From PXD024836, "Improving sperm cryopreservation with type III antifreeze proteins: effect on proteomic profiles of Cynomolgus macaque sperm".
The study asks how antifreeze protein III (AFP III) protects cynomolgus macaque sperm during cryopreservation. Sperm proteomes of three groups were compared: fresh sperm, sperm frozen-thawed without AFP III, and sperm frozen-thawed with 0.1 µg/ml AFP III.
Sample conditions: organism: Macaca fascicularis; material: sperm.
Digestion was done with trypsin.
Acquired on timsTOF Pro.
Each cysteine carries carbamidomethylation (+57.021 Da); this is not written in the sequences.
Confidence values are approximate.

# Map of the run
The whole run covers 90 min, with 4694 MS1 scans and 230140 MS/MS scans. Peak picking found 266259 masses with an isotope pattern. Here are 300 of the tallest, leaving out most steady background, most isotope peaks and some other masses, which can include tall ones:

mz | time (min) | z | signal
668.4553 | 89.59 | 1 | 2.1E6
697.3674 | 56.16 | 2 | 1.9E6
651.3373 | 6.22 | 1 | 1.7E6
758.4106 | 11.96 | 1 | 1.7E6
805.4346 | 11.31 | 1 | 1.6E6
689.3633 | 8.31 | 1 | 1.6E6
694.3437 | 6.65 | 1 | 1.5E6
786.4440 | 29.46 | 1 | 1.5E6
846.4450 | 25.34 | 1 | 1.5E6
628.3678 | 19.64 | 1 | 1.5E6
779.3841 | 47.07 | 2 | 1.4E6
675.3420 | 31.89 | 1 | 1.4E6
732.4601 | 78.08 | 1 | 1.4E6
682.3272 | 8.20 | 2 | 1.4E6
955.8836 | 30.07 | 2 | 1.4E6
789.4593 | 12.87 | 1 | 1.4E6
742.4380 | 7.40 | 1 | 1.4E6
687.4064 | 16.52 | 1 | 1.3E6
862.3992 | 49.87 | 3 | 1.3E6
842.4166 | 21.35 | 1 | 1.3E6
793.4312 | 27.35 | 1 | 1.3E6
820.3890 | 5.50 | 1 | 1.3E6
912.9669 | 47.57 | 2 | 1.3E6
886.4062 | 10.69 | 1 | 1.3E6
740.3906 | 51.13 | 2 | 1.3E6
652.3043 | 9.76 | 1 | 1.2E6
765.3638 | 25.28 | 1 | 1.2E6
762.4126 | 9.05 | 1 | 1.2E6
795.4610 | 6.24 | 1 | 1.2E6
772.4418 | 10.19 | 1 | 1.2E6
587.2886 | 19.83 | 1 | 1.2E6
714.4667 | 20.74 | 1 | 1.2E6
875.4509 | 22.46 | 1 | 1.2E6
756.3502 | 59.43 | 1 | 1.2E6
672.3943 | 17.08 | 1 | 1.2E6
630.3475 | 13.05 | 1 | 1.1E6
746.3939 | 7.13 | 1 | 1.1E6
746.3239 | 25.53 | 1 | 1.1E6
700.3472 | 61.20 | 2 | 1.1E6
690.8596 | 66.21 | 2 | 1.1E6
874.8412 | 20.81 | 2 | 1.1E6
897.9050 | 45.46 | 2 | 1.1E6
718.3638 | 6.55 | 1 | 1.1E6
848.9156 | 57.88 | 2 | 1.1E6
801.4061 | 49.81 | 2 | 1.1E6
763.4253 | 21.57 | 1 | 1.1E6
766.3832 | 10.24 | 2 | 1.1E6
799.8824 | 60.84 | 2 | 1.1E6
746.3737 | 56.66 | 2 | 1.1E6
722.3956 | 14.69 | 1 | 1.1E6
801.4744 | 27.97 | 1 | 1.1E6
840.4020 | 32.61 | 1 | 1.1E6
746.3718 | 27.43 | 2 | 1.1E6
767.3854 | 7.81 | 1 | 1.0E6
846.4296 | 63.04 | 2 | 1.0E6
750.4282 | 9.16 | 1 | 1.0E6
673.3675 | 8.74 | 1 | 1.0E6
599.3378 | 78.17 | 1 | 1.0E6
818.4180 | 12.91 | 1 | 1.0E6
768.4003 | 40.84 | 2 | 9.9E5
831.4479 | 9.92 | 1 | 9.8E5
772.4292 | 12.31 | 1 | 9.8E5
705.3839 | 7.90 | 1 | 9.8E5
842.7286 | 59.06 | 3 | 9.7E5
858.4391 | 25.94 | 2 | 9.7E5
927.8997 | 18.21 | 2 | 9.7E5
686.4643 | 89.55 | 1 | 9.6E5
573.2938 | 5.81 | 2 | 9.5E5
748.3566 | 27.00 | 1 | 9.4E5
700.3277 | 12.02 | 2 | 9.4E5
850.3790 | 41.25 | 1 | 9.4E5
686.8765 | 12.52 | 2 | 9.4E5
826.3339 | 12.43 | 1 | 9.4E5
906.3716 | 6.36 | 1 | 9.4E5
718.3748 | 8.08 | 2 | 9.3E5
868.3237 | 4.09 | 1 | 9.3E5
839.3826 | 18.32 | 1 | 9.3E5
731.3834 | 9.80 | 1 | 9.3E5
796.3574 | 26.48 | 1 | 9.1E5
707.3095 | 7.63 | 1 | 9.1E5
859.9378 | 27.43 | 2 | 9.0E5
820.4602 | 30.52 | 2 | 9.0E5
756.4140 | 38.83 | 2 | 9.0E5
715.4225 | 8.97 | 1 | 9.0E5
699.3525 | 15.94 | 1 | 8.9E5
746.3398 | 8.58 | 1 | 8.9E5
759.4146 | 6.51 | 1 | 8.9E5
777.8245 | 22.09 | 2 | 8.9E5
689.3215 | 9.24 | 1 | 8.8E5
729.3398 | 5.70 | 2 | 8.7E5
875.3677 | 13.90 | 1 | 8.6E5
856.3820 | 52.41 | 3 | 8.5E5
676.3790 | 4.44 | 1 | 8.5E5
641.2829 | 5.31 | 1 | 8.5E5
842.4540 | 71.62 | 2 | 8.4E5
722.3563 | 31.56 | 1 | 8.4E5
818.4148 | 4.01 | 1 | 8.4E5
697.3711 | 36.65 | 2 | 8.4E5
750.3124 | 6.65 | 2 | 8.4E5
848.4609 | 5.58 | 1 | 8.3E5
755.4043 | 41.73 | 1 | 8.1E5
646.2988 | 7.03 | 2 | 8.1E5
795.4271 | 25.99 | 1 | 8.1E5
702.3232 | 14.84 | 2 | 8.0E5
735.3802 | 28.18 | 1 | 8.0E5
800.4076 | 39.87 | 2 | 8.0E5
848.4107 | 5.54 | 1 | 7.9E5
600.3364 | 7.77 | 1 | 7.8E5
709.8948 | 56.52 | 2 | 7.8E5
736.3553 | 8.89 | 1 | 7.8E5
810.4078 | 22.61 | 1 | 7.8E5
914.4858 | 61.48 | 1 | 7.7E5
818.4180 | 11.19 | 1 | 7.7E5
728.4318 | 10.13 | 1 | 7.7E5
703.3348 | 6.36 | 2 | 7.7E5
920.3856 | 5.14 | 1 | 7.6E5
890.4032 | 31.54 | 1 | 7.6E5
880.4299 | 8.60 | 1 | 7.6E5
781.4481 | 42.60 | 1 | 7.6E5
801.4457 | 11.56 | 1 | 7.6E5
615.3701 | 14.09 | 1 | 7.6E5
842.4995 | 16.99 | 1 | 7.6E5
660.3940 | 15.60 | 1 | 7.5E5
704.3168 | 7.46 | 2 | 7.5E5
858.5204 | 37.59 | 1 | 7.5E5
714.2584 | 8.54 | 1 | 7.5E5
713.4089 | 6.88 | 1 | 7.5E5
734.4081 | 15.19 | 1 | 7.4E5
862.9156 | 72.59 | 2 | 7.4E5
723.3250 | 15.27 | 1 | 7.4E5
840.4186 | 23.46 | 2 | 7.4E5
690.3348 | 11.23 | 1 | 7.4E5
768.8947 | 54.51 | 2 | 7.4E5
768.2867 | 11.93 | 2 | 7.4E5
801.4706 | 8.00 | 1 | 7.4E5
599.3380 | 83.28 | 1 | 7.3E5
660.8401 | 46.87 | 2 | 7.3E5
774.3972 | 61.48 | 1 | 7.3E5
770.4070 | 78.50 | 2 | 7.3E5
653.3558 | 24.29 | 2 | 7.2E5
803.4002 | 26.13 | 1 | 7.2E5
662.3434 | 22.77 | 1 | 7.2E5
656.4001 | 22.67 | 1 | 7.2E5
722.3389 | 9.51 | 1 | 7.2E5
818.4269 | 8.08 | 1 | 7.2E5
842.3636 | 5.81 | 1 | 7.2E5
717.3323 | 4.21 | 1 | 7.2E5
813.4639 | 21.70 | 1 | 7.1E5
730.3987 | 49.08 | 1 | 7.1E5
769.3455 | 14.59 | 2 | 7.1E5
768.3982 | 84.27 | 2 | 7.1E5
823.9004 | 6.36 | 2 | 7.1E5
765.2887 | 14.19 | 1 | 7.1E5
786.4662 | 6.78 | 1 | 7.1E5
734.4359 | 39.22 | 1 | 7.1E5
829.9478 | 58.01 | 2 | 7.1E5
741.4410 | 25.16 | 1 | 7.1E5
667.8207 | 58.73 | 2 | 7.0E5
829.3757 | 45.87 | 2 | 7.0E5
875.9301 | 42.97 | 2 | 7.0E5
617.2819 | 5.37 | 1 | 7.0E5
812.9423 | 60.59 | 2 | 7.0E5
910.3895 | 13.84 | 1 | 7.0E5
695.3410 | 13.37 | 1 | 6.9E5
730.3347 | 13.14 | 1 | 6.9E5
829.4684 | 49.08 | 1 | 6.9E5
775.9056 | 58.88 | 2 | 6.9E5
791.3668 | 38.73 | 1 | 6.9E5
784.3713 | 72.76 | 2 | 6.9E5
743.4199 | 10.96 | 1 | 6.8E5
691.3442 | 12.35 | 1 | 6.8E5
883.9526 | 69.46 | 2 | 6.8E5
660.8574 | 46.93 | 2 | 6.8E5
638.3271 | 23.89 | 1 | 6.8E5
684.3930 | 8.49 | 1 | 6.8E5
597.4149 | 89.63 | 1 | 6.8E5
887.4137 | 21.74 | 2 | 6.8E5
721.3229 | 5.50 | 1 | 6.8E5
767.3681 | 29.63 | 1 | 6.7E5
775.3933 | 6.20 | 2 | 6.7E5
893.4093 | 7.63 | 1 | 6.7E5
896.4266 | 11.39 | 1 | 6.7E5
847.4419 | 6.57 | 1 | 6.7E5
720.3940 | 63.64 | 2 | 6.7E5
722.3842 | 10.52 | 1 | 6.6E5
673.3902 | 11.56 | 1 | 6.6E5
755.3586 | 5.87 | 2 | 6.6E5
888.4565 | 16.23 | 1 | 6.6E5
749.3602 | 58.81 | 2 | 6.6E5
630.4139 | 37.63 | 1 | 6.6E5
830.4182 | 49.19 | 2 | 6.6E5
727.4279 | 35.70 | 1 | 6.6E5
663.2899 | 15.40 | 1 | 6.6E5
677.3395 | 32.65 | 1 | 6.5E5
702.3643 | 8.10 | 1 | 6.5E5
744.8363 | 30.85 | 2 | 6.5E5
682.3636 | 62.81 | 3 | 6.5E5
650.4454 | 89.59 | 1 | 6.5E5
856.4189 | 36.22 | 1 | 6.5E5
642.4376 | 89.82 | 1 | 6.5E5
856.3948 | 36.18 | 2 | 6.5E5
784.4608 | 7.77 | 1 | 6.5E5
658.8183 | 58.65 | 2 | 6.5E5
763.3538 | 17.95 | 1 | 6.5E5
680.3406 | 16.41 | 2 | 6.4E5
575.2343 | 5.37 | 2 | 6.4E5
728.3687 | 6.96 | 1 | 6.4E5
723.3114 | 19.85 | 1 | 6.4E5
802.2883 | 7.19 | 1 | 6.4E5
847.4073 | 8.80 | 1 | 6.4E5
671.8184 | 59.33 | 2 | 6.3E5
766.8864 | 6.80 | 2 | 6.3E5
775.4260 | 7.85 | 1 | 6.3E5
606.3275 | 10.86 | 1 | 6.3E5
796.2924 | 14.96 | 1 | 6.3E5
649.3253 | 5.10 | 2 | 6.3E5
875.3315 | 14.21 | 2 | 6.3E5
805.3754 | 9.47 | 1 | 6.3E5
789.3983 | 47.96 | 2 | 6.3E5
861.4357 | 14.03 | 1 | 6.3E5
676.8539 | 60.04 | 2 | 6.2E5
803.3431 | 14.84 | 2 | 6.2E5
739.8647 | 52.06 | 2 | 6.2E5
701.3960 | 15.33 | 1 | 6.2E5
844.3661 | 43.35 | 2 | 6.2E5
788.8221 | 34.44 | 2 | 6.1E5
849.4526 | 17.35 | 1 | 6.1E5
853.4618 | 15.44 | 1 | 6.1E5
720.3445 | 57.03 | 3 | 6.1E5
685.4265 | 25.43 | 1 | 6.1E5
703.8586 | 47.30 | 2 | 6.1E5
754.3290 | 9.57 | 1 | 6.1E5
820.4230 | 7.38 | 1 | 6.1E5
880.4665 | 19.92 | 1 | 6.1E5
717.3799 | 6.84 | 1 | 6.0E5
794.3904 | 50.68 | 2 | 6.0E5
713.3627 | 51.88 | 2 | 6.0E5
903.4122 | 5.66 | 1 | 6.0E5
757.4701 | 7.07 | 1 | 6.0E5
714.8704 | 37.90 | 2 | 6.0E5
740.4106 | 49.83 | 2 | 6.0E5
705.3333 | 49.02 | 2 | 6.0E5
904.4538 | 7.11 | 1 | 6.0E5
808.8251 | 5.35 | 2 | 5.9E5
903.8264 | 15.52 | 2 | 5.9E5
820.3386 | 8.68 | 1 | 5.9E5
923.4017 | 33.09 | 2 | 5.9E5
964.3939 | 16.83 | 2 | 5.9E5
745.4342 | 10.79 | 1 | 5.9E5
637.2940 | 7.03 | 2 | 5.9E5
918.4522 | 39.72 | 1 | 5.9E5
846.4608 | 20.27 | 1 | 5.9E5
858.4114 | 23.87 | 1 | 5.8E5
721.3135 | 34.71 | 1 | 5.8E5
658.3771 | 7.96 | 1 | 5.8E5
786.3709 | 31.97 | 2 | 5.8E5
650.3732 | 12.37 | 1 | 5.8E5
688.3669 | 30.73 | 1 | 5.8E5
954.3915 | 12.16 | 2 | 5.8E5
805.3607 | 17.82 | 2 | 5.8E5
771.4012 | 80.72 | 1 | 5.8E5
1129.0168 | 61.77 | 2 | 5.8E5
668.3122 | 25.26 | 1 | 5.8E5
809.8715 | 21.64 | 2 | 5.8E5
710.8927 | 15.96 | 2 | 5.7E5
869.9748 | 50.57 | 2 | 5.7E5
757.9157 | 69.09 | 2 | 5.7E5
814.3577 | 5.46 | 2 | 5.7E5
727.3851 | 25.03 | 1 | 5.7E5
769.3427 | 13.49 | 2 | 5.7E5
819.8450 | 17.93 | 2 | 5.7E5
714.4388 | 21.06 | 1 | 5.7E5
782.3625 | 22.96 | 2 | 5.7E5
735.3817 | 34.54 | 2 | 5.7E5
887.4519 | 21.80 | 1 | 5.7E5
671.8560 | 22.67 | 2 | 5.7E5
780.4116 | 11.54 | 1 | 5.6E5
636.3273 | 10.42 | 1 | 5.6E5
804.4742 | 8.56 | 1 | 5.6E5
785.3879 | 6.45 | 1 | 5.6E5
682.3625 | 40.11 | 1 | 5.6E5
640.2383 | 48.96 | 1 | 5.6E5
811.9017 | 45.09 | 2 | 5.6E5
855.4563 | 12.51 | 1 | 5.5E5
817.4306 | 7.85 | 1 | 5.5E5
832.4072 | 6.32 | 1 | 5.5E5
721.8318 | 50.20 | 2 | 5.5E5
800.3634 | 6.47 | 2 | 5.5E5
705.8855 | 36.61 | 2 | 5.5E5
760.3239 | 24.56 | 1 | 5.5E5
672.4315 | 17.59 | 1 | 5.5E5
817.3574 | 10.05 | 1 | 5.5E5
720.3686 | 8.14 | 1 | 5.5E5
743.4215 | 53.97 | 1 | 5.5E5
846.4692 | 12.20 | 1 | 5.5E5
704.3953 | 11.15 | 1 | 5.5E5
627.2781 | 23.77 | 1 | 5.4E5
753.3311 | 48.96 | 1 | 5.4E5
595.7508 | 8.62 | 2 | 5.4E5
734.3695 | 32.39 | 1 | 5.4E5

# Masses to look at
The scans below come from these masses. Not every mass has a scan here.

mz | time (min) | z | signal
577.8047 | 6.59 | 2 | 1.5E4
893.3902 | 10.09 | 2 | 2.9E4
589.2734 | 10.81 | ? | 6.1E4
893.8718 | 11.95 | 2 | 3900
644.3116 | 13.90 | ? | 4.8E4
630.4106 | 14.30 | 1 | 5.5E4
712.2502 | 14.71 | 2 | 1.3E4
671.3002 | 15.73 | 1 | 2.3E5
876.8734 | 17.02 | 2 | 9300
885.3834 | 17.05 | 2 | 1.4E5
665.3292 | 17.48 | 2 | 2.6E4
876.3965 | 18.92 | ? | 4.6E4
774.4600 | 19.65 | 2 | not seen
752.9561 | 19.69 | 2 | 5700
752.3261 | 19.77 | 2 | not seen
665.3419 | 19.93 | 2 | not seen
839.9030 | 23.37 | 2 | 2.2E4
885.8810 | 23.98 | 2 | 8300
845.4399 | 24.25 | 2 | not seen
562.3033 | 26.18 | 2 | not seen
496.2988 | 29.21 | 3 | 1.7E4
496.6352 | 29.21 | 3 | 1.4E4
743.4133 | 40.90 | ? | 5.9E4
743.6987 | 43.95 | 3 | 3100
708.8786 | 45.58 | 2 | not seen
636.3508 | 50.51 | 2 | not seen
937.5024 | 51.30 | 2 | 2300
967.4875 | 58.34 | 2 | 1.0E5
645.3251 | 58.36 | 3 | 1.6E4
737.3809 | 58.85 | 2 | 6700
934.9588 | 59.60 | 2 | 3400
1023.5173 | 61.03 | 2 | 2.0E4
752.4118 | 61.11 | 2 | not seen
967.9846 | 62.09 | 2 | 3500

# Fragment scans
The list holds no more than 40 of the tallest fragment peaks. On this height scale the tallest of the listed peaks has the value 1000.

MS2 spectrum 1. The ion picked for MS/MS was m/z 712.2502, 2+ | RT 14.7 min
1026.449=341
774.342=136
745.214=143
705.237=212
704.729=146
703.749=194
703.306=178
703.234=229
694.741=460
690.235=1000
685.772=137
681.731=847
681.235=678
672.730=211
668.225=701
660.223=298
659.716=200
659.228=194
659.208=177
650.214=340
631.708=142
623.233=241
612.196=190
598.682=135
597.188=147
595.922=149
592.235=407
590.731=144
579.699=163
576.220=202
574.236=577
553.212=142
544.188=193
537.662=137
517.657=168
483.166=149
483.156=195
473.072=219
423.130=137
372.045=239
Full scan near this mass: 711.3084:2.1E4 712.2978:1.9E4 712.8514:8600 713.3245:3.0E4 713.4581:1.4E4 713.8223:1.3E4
What each peak is: none
Possible sequences: none found

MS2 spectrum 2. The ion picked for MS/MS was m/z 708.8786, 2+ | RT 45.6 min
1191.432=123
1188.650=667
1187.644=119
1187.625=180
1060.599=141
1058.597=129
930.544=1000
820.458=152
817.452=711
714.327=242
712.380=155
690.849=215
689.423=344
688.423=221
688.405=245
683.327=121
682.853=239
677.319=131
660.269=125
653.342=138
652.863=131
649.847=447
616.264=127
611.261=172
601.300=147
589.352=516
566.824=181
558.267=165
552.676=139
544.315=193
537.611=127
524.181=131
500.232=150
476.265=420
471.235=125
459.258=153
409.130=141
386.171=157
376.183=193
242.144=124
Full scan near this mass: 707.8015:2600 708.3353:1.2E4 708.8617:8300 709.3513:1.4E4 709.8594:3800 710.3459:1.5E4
What each peak is: 476.265 y4; 589.352 y5 +L; 688.423 y6 +V; 817.452 y7 +E; 930.544 y8 +L; 1058.597 y9 +Q; 1187.644 y10 +E; 649.847 y11-NH3^2; 500.232 internal-EQLE
Possible sequences: {"TQEQLEVLESLK": "99%"}

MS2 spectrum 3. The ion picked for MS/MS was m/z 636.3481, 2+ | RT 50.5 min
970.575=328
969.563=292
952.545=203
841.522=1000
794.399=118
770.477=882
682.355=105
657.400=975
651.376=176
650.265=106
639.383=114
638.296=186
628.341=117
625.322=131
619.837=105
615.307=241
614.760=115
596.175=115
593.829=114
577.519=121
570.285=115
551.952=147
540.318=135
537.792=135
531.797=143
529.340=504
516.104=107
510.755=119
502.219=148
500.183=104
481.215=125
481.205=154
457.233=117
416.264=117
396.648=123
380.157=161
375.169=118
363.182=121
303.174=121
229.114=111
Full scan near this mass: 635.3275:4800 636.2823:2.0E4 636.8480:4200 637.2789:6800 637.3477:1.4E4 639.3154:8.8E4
What each peak is: 303.174 y2 +QR; 416.264 y3 +L; 529.340 y4 +L; 657.400 y5 +Q; 770.477 y6 +L; 841.522 y7 +A; 969.563 y8 +Q; 502.219 b5; 615.307 b6 +L; 952.545 y8-NH3; 970.575 y8 13C
Possible sequences: {"SSQQALQLLQR": "99%"}

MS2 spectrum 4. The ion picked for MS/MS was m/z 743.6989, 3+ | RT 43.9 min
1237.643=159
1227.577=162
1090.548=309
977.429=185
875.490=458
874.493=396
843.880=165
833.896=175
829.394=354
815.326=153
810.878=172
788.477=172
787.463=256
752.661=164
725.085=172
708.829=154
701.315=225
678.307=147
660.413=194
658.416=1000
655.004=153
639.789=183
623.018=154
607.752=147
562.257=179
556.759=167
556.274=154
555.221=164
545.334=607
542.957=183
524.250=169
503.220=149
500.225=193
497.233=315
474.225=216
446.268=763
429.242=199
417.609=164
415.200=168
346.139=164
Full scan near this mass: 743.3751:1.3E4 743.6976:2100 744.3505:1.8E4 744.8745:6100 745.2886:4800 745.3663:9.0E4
What each peak is: 446.268 y4; 545.334 y5 +V; 658.416 y6 +I; 787.463 y7 +E; 874.493 y8 +S; 1090.548 y10 +SE; 1237.643 y11 +F; 829.394 b7; 415.200 b7^2; 678.307 b11^2; 429.242 y4-NH3; 833.896 b14-H2O^2
Possible sequences: {"VDKEQQTYFSESEIVAISR": "90%"}

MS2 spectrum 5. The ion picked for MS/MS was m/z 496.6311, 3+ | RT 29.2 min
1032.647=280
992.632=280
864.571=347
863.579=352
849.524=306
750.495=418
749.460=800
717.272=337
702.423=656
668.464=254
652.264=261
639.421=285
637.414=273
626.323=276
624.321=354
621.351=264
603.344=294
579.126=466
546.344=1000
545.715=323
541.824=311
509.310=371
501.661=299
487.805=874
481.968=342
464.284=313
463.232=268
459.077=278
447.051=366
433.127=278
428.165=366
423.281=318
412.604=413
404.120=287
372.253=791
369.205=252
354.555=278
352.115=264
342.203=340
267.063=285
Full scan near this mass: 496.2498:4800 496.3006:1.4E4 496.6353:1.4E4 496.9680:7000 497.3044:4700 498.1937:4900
What each peak is: 372.253 y3 +KPK; 509.310 y4 +H; 637.414 y5 +K; 750.495 y6 +L; 863.579 y7 +L; 992.632 y8 +E; 546.344 y9^2 +V; 487.805 y8-H2O^2; 342.203 internal-LVE
Possible sequences: {"[-17.0265]-QTALVELLKHKPK": "99%"}

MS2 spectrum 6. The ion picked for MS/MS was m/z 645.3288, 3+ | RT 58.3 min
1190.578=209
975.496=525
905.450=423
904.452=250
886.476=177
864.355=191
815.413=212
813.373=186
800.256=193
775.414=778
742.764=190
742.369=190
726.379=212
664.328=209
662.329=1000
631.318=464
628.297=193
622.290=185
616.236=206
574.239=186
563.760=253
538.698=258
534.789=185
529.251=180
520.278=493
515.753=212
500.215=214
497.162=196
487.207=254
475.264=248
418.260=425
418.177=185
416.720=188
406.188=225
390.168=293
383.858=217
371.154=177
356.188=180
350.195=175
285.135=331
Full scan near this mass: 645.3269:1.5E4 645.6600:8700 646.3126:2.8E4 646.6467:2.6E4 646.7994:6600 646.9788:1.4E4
What each peak is: 418.260 y4; 662.329 y6 +DE; 775.414 y7 +L; 904.452 y8 +E; 975.496 y9 +A; 1190.578 y11 +SQ; 631.318 b5; 726.379 b6-H2O; 356.188 internal-NQL
Possible sequences: {"LQFNQLSQAELDELASK": "90%"}

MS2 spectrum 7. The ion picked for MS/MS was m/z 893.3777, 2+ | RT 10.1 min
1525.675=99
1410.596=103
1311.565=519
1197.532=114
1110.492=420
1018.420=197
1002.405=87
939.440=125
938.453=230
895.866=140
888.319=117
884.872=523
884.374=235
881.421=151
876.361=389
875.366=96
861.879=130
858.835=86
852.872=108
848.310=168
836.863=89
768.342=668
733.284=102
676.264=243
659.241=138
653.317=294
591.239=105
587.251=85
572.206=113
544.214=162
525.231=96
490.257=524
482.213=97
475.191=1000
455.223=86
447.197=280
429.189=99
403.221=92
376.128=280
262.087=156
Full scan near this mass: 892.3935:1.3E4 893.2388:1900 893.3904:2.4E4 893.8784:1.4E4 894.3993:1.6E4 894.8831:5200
What each peak is: 403.221 y3 +QQK; 490.257 y4 +S; 653.317 y5 +Y; 768.342 y6 +D; 881.421 y7 +I; 938.453 y8 +G; 1110.492 y10 +GD; 1197.532 y11 +S; 1311.565 y12 +N; 376.128 b3 +NM[+15.9949]N; 475.191 b4 +V; 676.264 b6 +NS; 733.284 b7 +G; 848.310 b8 +D; 1018.420 b10 +GI; 572.206 b5-NH3; 659.241 b6-NH3; 447.197 a4; 884.374 precursor-H2O^2; 884.872 precursor-NH3^2
Possible sequences: {"NM[+15.9949]NVNSGDGIDYSQQK": "99%"}

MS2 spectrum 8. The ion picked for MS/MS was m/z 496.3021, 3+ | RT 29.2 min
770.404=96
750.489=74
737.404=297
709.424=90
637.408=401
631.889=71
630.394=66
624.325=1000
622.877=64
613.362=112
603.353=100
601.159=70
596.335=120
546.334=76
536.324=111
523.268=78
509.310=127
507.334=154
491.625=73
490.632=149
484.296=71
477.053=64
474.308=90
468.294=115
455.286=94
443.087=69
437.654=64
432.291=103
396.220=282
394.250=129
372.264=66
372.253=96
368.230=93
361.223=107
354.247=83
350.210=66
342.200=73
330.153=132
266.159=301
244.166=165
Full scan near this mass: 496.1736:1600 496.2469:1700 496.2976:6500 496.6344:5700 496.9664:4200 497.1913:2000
Compared with scan 5, this peptide measures about 0.99 Da lighter. The peaks in common include that scan's y4, y5, y6 and y9^2.
What each peak is: 244.166 y2 +PK; 372.264 y3 +K; 509.310 y4 +H; 637.408 y5 +K; 750.489 y6 +L; 432.291 y7^2 +L; 546.334 y9^2 +VE; 396.220 b4; 624.325 b6 +VE; 737.404 b7 +L; 354.247 y3-H2O; 613.362 b11-H2O^2; 596.335 a6; 490.632 precursor-NH3^3; 266.159 internal-KH; 342.200 internal-LVE; 394.250 internal-KHK; 507.334 internal-LKHK
Possible sequences: {"QT[-18.0106]ALVELLKHKPK": "70%", "QTALVE[-18.0106]LLKHKPK": "10%"}
The site of the modification is ambiguous.

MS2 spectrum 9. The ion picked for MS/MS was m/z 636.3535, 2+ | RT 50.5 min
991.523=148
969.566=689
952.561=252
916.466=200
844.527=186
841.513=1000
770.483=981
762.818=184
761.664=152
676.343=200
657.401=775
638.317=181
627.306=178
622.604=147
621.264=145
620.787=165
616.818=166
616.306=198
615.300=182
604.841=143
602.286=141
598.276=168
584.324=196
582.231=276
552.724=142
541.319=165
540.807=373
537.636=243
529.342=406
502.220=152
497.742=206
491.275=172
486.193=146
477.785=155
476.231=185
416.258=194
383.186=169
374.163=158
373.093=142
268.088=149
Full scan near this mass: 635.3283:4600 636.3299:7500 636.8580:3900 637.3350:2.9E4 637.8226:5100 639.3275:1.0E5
The same precursor as scan 3 and at about the same time. Shared peaks include that scan's b5, b6, y3, y4, y5, y6, y7 and y8.
What each peak is: 416.258 y3 +LQR; 529.342 y4 +L; 657.401 y5 +Q; 770.483 y6 +L; 841.513 y7 +A; 969.566 y8 +Q; 502.220 b5; 615.300 b6 +L; 952.561 y8-NH3; 540.807 y9-NH3^2; 584.324 y10-NH3^2; 598.276 b6-NH3
Possible sequences: {"SSQQALQLLQR": "99%"}

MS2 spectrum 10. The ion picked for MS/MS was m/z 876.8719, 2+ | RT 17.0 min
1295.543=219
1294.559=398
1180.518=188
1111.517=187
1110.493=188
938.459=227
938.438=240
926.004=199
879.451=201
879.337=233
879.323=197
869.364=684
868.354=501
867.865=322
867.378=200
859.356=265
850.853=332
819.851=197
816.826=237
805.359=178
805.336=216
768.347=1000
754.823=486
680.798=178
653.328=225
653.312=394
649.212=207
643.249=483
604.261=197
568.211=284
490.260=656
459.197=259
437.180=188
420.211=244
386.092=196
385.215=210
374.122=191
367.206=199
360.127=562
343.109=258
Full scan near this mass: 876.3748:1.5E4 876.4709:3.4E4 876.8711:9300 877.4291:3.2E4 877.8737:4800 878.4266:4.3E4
Relative to scan 7, the neutral mass is about 33.01 Da lighter. Shared peaks include scan 7's y4, y5, y6, y8 and y10. Moved by the same mass: that scan's b6 to 643.249.
What each peak is: 490.260 y4; 653.328 y5 +Y; 768.347 y6 +D; 938.459 y8 +GI; 1110.493 y10 +GD; 1294.559 y12 +N[-17.0265]S; 819.851 y15^2 +MNV; 360.127 b3 +NMN; 459.197 b4 +V; 643.249 b6 +N[-17.0265]S; 385.215 y3-H2O; 1180.518 y11-NH3; 343.109 b3-NH3; 867.865 precursor-H2O^2; 868.354 precursor-NH3^2
Possible sequences: {"NMNVN[-17.0265]SGDGIDYSQQK": "60%"}

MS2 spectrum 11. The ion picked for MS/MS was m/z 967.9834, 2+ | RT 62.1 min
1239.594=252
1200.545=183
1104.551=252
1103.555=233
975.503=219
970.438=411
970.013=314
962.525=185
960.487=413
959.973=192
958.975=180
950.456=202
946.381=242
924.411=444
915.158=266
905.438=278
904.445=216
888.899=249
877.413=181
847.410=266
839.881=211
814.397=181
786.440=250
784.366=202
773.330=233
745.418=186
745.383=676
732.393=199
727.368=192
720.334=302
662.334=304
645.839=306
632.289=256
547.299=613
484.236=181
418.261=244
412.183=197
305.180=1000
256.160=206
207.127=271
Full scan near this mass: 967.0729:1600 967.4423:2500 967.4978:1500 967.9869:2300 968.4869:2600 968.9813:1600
Relative to scan 6, this peptide measures about 0.99 Da heavier. Recurring here: scan 6's y4, y6, y8 and y9.
What each peak is: 305.180 y3 +ASK; 418.261 y4 +L; 547.299 y5 +E; 662.334 y6 +D; 904.445 y8 +EL; 975.503 y9 +A; 1103.555 y10 +Q; 847.410 y15^2; 632.289 b5; 745.383 b6 +L; 960.487 b8 +SQ; 727.368 b6-H2O; 814.397 b7-H2O; 958.975 precursor-H2O^2; 1104.551 y10 13C
Possible sequences: {"LQFN[+0.9840]QLSQAELDELASK": "60%", "LQFNQ[+0.9840]LSQAELDELASK": "20%", "LQ[+0.9840]FNQLSQAELDELASK": "15%"}
The site of the modification is ambiguous.

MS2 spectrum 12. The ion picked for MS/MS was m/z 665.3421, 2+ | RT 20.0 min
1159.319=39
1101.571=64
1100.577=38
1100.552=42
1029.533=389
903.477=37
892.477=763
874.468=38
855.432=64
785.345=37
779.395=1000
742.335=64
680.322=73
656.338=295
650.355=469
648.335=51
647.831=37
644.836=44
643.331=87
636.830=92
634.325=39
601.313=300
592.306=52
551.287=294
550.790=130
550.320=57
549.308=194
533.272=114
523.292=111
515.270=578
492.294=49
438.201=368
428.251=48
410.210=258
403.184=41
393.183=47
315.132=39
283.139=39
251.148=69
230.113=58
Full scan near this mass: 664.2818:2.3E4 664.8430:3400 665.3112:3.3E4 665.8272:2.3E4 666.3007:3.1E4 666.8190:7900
What each peak is: 549.308 y5; 650.355 y6 +T; 779.395 y7 +E; 892.477 y8 +L; 1029.533 y9 +H; 515.270 y9^2; 1100.577 y10 +A; 550.790 y10^2; 601.313 y11^2 +T; 636.830 y12^2 +A; 230.113 b3 +GAT; 438.201 b5 +AH; 551.287 b6 +L; 680.322 b7 +E; 874.468 y8-H2O; 592.306 y11-H2O^2; 283.139 b4-H2O; 533.272 b6-H2O; 410.210 a5; 523.292 a6; 656.338 precursor-H2O^2; 251.148 internal-HL
Possible sequences: {"GATAHLETGGFIR": "99%"}

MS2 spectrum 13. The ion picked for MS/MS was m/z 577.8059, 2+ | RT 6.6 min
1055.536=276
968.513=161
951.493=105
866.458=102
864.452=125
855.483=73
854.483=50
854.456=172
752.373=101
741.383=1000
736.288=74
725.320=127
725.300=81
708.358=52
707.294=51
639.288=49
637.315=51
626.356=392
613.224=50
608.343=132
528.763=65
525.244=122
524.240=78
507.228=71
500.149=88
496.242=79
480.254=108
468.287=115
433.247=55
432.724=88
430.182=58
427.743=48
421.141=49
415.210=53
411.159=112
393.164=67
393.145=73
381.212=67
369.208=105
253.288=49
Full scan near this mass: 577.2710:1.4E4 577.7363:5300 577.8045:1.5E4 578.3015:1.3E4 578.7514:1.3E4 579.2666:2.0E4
What each peak is: 468.287 y4; 626.356 y6 +GT; 741.383 y7 +D; 854.483 y8 +I; 427.743 y8^2; 968.513 y9 +N; 1055.536 y10 +S; 608.343 y6-H2O; 951.493 y9-NH3; 496.242 b10-NH3^2; 411.159 internal-DGTH
Possible sequences: {"VSNIDGTHIAK": "99%"}

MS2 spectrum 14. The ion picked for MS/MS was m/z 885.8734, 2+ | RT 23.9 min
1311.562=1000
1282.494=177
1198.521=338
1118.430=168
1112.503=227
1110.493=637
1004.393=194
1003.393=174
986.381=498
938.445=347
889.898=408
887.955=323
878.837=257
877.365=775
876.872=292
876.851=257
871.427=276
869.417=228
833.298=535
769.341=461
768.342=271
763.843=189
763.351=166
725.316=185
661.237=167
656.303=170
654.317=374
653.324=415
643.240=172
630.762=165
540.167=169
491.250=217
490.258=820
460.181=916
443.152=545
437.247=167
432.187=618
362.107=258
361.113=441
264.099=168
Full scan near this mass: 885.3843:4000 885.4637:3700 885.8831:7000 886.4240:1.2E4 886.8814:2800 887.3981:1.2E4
Relative to scan 7, this peptide measures about 15.01 Da lighter. Shared peaks include that scan's y4, y5, y6, y8, y10 and y12. Shifted by that mass: scan 7's b3 to 361.113, b4 to 460.181, b8 to 833.298, b10 to 1003.393.
What each peak is: 490.258 y4; 653.324 y5 +Y; 768.342 y6 +D; 938.445 y8 +GI; 1110.493 y10 +GD; 1311.562 y12 +NS; 361.113 b3 +N[+0.9840]MN; 460.181 b4 +V; 833.298 b8; 1003.393 b10 +GI; 1118.430 b11 +D; 443.152 b4-NH3; 643.240 b6-H2O; 986.381 b10-NH3; 432.187 a4; 876.872 precursor-H2O^2; 877.365 precursor-NH3^2; 1004.393 b10 13C
Possible sequences: {"N[+0.9840]MNVNSGDGIDYSQQK": "65%", "NMN[+0.9840]VNSGDGIDYSQQK": "20%"}
The site of the modification is ambiguous.

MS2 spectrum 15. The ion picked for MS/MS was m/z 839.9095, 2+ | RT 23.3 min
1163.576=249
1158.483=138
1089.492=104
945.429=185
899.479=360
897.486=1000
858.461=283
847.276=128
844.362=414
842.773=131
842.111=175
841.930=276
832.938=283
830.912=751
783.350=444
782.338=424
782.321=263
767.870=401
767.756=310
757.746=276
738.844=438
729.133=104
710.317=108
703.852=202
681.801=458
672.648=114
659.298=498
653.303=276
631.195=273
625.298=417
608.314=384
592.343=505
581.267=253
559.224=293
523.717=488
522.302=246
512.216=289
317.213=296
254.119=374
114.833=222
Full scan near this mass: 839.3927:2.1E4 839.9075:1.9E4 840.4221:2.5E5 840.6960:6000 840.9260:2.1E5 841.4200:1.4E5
What each peak is: 317.213 y3 +IGK; 592.343 y6 +AGF; 897.486 y9 +PAH; 1163.576 y11 +HE; 653.303 b8; 782.338 b9 +E; 681.801 b15^2; 625.298 a8; 830.912 precursor-H2O^2
Possible sequences: {"LSGGGSGHEPAHAGFIGK": "65%"}

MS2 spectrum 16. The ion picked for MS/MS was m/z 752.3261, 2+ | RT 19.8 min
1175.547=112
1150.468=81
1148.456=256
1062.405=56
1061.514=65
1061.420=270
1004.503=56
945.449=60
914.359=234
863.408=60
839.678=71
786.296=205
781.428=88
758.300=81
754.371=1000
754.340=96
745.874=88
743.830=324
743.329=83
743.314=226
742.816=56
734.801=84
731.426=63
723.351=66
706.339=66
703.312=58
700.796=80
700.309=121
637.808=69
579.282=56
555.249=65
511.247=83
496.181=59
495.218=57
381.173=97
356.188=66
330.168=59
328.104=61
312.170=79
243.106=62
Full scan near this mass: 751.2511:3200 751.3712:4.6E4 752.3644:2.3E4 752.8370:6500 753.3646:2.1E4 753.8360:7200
What each peak is: 511.247 y4; 786.296 y6 +DC; 914.359 y7 +Q; 1061.420 y8 +F; 1148.456 y9 +S; 243.106 b2 +QN; 356.188 b3 +L; 330.168 y3-H2O; 743.314 precursor-H2O^2
Possible sequences: {"QNLSFQDCYSNK": "99%"}

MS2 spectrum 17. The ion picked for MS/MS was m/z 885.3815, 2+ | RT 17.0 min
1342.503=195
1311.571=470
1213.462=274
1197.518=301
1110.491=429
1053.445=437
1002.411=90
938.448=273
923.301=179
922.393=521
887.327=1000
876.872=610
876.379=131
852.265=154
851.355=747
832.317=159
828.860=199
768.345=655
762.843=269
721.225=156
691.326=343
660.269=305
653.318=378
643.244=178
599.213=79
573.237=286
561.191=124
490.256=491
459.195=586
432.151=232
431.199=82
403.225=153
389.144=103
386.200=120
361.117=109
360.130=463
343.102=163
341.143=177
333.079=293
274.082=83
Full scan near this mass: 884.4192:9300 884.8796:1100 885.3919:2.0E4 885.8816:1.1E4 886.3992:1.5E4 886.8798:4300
Relative to scan 7, this peptide measures about 15.99 Da lighter. Shared peaks include scan 7's y3, y4, y5, y6, y8, y10, y11 and y12. Shifted by that mass: scan 7's b3 to 360.130, b4 to 459.195, b6 to 660.269, b8 to 832.317, b10 to 1002.411.
What each peak is: 403.225 y3 +QQK; 490.256 y4 +S; 653.318 y5 +Y; 768.345 y6 +D; 938.448 y8 +GI; 1110.491 y10 +GD; 1197.518 y11 +S; 1311.571 y12 +N; 762.843 y14^2 +NV; 360.130 b3 +NMN; 459.195 b4 +V; 573.237 b5 +N; 660.269 b6 +S; 832.317 b8 +GD; 1002.411 b10 +GI; 386.200 y3-NH3; 343.102 b3-NH3; 643.244 b6-NH3; 431.199 a4; 876.379 precursor-H2O^2; 876.872 precursor-NH3^2
Possible sequences: {"NMNVNSGDGIDYSQQK": "99%"}

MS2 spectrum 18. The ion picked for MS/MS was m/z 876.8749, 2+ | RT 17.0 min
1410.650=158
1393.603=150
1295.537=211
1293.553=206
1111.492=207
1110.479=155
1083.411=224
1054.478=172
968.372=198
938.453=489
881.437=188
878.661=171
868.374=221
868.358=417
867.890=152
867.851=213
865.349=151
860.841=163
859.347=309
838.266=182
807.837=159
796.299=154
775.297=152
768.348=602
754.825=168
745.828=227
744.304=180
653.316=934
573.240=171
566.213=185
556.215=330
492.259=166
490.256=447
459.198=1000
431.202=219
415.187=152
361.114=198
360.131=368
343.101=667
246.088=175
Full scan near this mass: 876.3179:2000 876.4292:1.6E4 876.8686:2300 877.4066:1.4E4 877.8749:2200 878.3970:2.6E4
Compared with scan 17, the neutral mass is about 17.01 Da lighter. Shared peaks include scan 17's b3, b4, y4, y5, y6, y8 and y10. Moved by the same mass: scan 17's b5 to 556.215.
What each peak is: 490.256 y4; 653.316 y5 +Y; 768.348 y6 +D; 881.437 y7 +I; 938.453 y8 +G; 1110.479 y10 +GD; 1393.603 y13 +VN[-17.0265]S; 246.088 b2 +NM; 360.131 b3 +N; 459.198 b4 +V; 556.215 b5 +N[-17.0265]; 745.828 y14-NH3^2; 343.101 b3-NH3; 968.372 b10-NH3; 1083.411 b11-NH3; 431.202 a4; 867.851 precursor-H2O^2; 868.358 precursor-NH3^2; 1111.492 y10 13C
Possible sequences: {"NMNVN[-17.0265]SGDGIDYSQQK": "65%"}

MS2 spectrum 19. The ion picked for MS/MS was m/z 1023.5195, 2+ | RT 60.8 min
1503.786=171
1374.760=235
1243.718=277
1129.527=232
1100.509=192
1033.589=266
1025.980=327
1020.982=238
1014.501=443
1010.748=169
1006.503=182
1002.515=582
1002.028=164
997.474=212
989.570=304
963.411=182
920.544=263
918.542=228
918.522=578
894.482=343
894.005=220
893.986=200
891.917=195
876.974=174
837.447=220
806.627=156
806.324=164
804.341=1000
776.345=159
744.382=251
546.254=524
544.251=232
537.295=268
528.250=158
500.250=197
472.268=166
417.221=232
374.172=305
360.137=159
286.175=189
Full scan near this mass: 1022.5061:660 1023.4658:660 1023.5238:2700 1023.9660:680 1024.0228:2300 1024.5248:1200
What each peak is: 537.295 y4; 918.542 y7 +PIK[+43.0058]; 374.172 b3 +MEI; 546.254 b5 +AT; 804.341 b7 +EE; 1014.501 b9 +PL; 528.250 b5-H2O; 776.345 a7; 286.175 internal-IAT; 360.137 internal-TEE
Possible sequences: {"MEIATEEPLNPIK[+43.0058]QYVK": "35%"}

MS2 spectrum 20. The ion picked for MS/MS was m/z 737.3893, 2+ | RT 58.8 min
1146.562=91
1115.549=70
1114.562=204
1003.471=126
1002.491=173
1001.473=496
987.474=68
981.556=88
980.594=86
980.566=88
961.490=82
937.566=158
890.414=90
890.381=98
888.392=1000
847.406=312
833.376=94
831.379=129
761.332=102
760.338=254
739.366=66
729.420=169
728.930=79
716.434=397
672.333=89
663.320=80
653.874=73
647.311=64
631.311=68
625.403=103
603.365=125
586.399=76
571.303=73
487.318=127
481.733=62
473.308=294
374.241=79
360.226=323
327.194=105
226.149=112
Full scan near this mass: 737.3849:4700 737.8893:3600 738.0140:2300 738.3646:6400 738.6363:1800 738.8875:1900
What each peak is: 663.320 y6; 760.338 y7 +D[-18.0106]; 831.379 y8 +A; 888.392 y9 +G; 1001.473 y10 +L; 1114.562 y11 +L; 631.311 y12^2 +F; 360.226 b3 +VLF; 473.308 b4 +L; 586.399 b5 +L; 625.403 b6-H2O; 374.241 internal-LFL
Possible sequences: {"VLFLLGAD[-18.0106]GGCITR": "85%"}

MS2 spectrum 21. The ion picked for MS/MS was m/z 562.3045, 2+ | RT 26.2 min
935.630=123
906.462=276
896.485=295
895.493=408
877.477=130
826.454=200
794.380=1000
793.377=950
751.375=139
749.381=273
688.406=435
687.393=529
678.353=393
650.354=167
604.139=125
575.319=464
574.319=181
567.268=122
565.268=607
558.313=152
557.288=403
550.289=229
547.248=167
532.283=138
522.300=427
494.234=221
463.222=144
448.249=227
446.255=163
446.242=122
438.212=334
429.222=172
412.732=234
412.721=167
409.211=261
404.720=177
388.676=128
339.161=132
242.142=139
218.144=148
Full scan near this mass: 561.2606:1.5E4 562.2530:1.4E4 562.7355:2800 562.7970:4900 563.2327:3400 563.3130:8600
What each peak is: 218.144 y2 +AK; 446.255 y4 +DL; 574.319 y5 +Q; 687.393 y6 +L; 412.732 y7^2 +H; 895.493 y8 +A; 448.249 y8^2; 550.289 b5; 678.353 b6 +Q; 793.377 b7 +D; 906.462 b8 +L; 557.288 y5-NH3; 877.477 y8-H2O; 532.283 b5-H2O; 388.676 b7-NH3^2; 522.300 a5; 650.354 a6; 494.234 internal-HLQD
Possible sequences: {"DLAHLQDLAK": "99%"}

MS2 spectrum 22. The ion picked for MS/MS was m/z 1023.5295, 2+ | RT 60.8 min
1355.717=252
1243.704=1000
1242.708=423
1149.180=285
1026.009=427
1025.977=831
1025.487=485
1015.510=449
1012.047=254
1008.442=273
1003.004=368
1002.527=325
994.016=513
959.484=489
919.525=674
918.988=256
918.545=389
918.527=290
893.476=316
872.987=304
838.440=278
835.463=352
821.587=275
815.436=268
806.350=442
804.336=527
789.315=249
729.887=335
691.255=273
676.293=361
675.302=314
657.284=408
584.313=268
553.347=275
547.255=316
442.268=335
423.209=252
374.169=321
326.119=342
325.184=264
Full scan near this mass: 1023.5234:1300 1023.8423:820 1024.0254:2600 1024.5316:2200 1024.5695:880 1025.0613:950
What each peak is: 918.545 y7; 1242.708 y10 +PLN; 893.476 y15^2; 374.169 b3 +MEI; 675.302 b6 +ATE; 804.336 b7 +E; 657.284 b6-H2O
Possible sequences: {"MEIATEEPLNPIK[+43.0058]QYVK": "30%", "MEIATEEPLNPIKQYVK[+43.0058]": "5%"}
The site of the modification is ambiguous.

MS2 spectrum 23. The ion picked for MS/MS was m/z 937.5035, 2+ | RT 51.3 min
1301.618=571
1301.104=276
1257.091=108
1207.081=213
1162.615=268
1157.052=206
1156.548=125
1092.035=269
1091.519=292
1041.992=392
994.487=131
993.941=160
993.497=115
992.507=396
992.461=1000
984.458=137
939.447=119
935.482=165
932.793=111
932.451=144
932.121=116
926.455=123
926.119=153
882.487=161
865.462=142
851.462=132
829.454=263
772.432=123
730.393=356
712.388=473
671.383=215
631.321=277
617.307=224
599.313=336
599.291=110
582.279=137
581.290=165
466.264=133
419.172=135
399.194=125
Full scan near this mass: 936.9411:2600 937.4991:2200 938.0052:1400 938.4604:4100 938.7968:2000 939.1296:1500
What each peak is: 671.383 y6; 772.432 y7 +T; 935.482 y8 +Y; 992.507 y9 +G; 1162.615 y11 +GL; 399.194 b4; 599.313 b6 +SL; 712.388 b7 +I; 882.487 b9 +GL; 851.462 b16^2; 581.290 b6-H2O; 582.279 b6-NH3; 865.462 b9-NH3
Possible sequences: {"VNNASLIGLGYTQTLRPG": "90%"}

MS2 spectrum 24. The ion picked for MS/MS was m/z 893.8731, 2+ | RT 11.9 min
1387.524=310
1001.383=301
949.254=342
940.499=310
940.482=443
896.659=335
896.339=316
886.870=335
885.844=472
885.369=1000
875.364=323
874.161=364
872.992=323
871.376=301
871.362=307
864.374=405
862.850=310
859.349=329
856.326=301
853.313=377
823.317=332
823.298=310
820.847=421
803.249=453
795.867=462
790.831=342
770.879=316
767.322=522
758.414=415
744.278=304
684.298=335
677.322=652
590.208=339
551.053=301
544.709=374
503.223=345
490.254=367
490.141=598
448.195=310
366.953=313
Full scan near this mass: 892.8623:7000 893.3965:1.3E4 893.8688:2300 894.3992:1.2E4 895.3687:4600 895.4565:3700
What each peak is: none
Possible sequences: no reliable match

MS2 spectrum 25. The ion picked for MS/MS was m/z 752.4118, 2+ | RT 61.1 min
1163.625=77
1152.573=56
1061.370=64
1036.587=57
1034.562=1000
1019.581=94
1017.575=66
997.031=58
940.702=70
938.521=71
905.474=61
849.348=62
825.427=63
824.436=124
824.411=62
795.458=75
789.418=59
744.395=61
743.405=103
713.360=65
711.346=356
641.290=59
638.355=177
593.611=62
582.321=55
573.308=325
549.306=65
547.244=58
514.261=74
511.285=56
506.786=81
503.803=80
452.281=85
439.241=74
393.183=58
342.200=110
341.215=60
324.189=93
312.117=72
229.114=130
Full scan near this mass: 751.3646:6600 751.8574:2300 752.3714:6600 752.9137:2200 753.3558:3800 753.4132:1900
What each peak is: 711.346 y6; 824.436 y7 +I; 1034.562 y9 +PL; 638.355 y11^2 +LQ; 229.114 b2 +EV; 342.200 b3 +L; 573.308 y10-NH3^2; 324.189 b3-H2O; 743.405 precursor-H2O^2; 341.215 internal-VLQ; 452.281 internal-LQPL
Possible sequences: {"EVLQPLIAEHQAR": "85%"}

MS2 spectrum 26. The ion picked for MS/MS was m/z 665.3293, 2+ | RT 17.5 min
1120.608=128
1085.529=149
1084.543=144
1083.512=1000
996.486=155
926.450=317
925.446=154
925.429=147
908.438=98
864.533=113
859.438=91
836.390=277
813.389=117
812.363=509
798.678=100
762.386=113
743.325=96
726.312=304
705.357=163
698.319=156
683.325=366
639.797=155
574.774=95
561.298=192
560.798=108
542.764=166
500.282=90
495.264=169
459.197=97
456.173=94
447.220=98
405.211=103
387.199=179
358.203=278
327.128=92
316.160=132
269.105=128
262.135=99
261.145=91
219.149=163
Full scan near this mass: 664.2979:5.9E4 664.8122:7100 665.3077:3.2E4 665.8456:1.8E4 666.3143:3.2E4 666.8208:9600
What each peak is: 358.203 y3 +PNK; 495.264 y4 +H; 683.325 y6 +GM; 812.363 y7 +E; 925.446 y8 +I; 996.486 y9 +A; 1083.512 y10 +S; 405.211 b4; 316.160 b3-H2O; 387.199 b4-H2O; 500.282 b5-H2O; 219.149 a2; 269.105 internal-MH
Possible sequences: {"FVSAIEGMHPNK": "99%"}

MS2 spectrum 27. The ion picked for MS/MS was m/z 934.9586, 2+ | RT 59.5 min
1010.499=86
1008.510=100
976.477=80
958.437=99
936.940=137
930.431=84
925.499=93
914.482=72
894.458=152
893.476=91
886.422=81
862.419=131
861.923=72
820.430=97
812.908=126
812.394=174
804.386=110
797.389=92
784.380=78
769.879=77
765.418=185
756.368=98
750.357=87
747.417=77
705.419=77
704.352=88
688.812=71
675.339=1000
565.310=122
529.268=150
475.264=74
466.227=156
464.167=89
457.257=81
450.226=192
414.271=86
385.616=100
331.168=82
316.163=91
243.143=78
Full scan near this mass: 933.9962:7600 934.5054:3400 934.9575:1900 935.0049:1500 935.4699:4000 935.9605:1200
What each peak is: 450.226 y5; 675.339 y7 +PQ; 565.310 b5; 765.418 b7 +TV; 894.458 b8 +E; 1008.510 b10 +GG; 812.394 b15^2; 861.923 b16^2 +V; 958.437 y10-NH3; 747.417 b7-H2O; 529.268 internal-PQFGV; 862.419 b16^2 13C
Possible sequences: {"TNHLVTVEGGWPQFGVGA": "90%"}

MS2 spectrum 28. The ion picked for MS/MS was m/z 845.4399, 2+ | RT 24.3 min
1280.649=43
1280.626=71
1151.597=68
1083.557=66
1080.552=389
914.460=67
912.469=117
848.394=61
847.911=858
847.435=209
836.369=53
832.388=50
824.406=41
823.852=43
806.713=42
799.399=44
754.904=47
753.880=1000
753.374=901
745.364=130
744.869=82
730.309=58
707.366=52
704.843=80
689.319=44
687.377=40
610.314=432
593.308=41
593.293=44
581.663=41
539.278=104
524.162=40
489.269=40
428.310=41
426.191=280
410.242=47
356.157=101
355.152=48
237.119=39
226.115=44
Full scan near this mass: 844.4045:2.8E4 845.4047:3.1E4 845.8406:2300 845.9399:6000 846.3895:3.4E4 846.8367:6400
What each peak is: 912.469 y10; 1080.552 y12 +PA; 1151.597 y13 +A; 1280.649 y14 +E; 704.843 y15^2 +Q; 753.374 y16^2 +P; 410.242 b4; 539.278 b5 +E; 610.314 b6 +A; 707.366 b7 +P; 744.869 y16-NH3^2; 593.293 b6-NH3; 426.191 internal-PQEA; 745.364 y16-NH3^2 13C; 753.880 y16^2 13C
Possible sequences: {"ALPQEAPAPEASAVGGPK": "90%"}

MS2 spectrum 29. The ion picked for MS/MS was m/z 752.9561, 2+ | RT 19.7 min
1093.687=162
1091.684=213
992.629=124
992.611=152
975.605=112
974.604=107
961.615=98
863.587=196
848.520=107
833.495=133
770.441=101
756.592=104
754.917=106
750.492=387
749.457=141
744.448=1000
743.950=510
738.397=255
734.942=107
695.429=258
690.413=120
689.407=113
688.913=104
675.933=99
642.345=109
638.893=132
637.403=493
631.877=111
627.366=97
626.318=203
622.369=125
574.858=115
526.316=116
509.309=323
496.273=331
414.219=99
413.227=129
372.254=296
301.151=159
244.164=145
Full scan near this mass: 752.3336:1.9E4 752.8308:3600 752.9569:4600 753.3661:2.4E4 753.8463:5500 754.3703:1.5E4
Compared with scan 5, the neutral mass is about 17.03 Da heavier. Shared peaks include that scan's y3, y4, y5, y6, y7 and y8.
What each peak is: 244.164 y2 +PK; 372.254 y3 +K; 509.309 y4 +H; 637.403 y5 +K; 750.492 y6 +L; 863.587 y7 +L; 992.629 y8 +E; 1091.684 y9 +V; 301.151 b3 +QTA; 642.345 b6 +LVE; 974.604 y8-H2O; 975.605 y8-NH3; 496.273 b5-NH3; 738.397 b7-NH3; 622.369 b11-H2O^2; 743.950 precursor-H2O^2; 744.448 precursor-NH3^2
Possible sequences: {"QTALVELLKHKPK": "99%"}

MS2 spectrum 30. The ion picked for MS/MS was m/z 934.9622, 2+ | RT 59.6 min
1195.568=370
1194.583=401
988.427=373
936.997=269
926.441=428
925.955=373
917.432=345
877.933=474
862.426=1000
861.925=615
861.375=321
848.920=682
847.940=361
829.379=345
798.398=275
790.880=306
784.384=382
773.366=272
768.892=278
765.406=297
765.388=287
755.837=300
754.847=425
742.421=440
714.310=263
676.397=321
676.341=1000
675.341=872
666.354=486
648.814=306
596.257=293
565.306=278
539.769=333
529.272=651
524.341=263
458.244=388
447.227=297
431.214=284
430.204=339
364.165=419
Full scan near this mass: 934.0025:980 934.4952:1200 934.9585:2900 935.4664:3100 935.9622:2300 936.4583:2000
Same precursor as scan 27 and at about the same time. Recurring here: scan 27's b5, b16^2 and y7.
What each peak is: 675.341 y7; 565.306 b5; 666.354 b6 +T; 1194.583 b11; 861.925 b16^2; 925.955 precursor-H2O^2; 926.441 precursor-NH3^2; 430.204 internal-PQFG; 529.272 internal-PQFGV; 862.426 b16^2 13C
Possible sequences: {"TNHLVTVEGGWPQFGVGA": "60%"}

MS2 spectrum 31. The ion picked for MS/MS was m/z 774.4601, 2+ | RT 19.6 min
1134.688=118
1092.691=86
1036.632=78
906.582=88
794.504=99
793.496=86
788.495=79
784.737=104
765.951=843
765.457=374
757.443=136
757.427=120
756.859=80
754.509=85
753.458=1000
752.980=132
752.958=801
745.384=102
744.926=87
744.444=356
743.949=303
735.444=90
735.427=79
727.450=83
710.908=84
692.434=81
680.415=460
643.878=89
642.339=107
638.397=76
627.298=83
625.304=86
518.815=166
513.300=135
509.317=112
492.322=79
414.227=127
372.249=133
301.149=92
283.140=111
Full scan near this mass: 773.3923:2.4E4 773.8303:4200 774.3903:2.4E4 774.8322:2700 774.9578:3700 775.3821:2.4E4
Relative to scan 29, this peptide measures about 43.01 Da heavier. Shared peaks include that scan's b3, b6 and y4. Shifted by that mass: scan 29's y5 to 680.415, y6 to 793.496, y7 to 906.582, y9 to 1134.688.
What each peak is: 509.317 y4; 680.415 y5 +K[+43.0058]; 793.496 y6 +L; 906.582 y7 +L; 1134.688 y9 +VE; 301.149 b3 +QTA; 414.227 b4 +L; 513.300 b5 +V; 642.339 b6 +E; 283.140 b3-H2O; 625.304 b6-NH3; 643.878 b11-H2O^2; 765.457 precursor-H2O^2; 765.951 precursor-NH3^2
Possible sequences: {"QTALVELLK[+43.0058]HKPK": "85%"}

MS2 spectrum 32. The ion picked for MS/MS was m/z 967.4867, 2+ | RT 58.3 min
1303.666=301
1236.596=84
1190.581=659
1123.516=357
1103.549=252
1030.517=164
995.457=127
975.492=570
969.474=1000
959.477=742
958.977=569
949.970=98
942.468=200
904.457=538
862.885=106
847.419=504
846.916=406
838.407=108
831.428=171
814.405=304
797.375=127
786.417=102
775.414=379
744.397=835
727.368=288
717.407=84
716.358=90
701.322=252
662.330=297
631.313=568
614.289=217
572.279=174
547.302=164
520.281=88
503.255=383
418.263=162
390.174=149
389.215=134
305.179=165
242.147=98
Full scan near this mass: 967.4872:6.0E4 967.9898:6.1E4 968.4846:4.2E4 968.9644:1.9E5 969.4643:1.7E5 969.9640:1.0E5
Same neutral mass as scan 6, at another charge and at about the same time. The peaks in common include that scan's b5, y4, y6, y7, y8, y9 and y11.
What each peak is: 305.179 y3 +ASK; 418.263 y4 +L; 547.302 y5 +E; 662.330 y6 +D; 775.414 y7 +L; 904.457 y8 +E; 975.492 y9 +A; 1103.549 y10 +Q; 1190.581 y11 +S; 1303.666 y12 +L; 716.358 y13^2 +Q; 846.916 y15^2 +FN; 242.147 b2 +LQ; 389.215 b3 +F; 503.255 b4 +N; 631.313 b5 +Q; 744.397 b6 +L; 831.428 b7 +S; 959.477 b8 +Q; 1030.517 b9 +A; 838.407 y15-NH3^2; 614.289 b5-NH3; 727.368 b6-NH3; 814.405 b7-NH3; 942.468 b8-NH3; 958.977 precursor-NH3^2; 390.174 internal-QFN; 847.419 y15^2 13C
Possible sequences: {"LQFNQLSQAELDELASK": "99%"}

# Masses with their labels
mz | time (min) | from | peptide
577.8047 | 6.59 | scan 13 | VSNIDGTHIAK
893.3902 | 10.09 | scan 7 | NM[+15.9949]NVNSGDGIDYSQQK
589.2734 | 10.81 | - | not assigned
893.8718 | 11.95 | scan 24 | not assigned
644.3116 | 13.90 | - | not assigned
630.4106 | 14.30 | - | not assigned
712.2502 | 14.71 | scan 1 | not assigned
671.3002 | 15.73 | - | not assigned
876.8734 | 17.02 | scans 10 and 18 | NMNVN[-17.0265]SGDGIDYSQQK (uncertain)
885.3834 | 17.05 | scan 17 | NMNVNSGDGIDYSQQK
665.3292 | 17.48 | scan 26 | FVSAIEGMHPNK
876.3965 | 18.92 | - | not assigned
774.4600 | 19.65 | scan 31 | QTALVELLK[+43.0058]HKPK
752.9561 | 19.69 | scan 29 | QTALVELLKHKPK
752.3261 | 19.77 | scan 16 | QNLSFQDCYSNK
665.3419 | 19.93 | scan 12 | GATAHLETGGFIR
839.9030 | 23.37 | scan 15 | LSGGGSGHEPAHAGFIGK (uncertain)
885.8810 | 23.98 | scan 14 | N[+0.9840]MNVNSGDGIDYSQQK (site uncertain)
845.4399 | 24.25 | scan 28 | ALPQEAPAPEASAVGGPK
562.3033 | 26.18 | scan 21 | DLAHLQDLAK
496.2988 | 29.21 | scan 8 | QT[-18.0106]ALVELLKHKPK (site uncertain)
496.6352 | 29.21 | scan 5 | [-17.0265]-QTALVELLKHKPK
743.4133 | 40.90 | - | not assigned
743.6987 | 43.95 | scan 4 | VDKEQQTYFSESEIVAISR
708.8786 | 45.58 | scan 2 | TQEQLEVLESLK
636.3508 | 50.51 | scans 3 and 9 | SSQQALQLLQR
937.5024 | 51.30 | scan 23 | VNNASLIGLGYTQTLRPG
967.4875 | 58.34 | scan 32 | LQFNQLSQAELDELASK
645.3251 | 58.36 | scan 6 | LQFNQLSQAELDELASK
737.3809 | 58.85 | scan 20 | VLFLLGAD[-18.0106]GGCITR
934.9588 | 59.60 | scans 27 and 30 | TNHLVTVEGGWPQFGVGA
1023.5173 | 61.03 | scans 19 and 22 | MEIATEEPLNPIK[+43.0058]QYVK (only a guess)
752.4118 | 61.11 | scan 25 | EVLQPLIAEHQAR
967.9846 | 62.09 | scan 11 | LQFN[+0.9840]QLSQAELDELASK (site uncertain)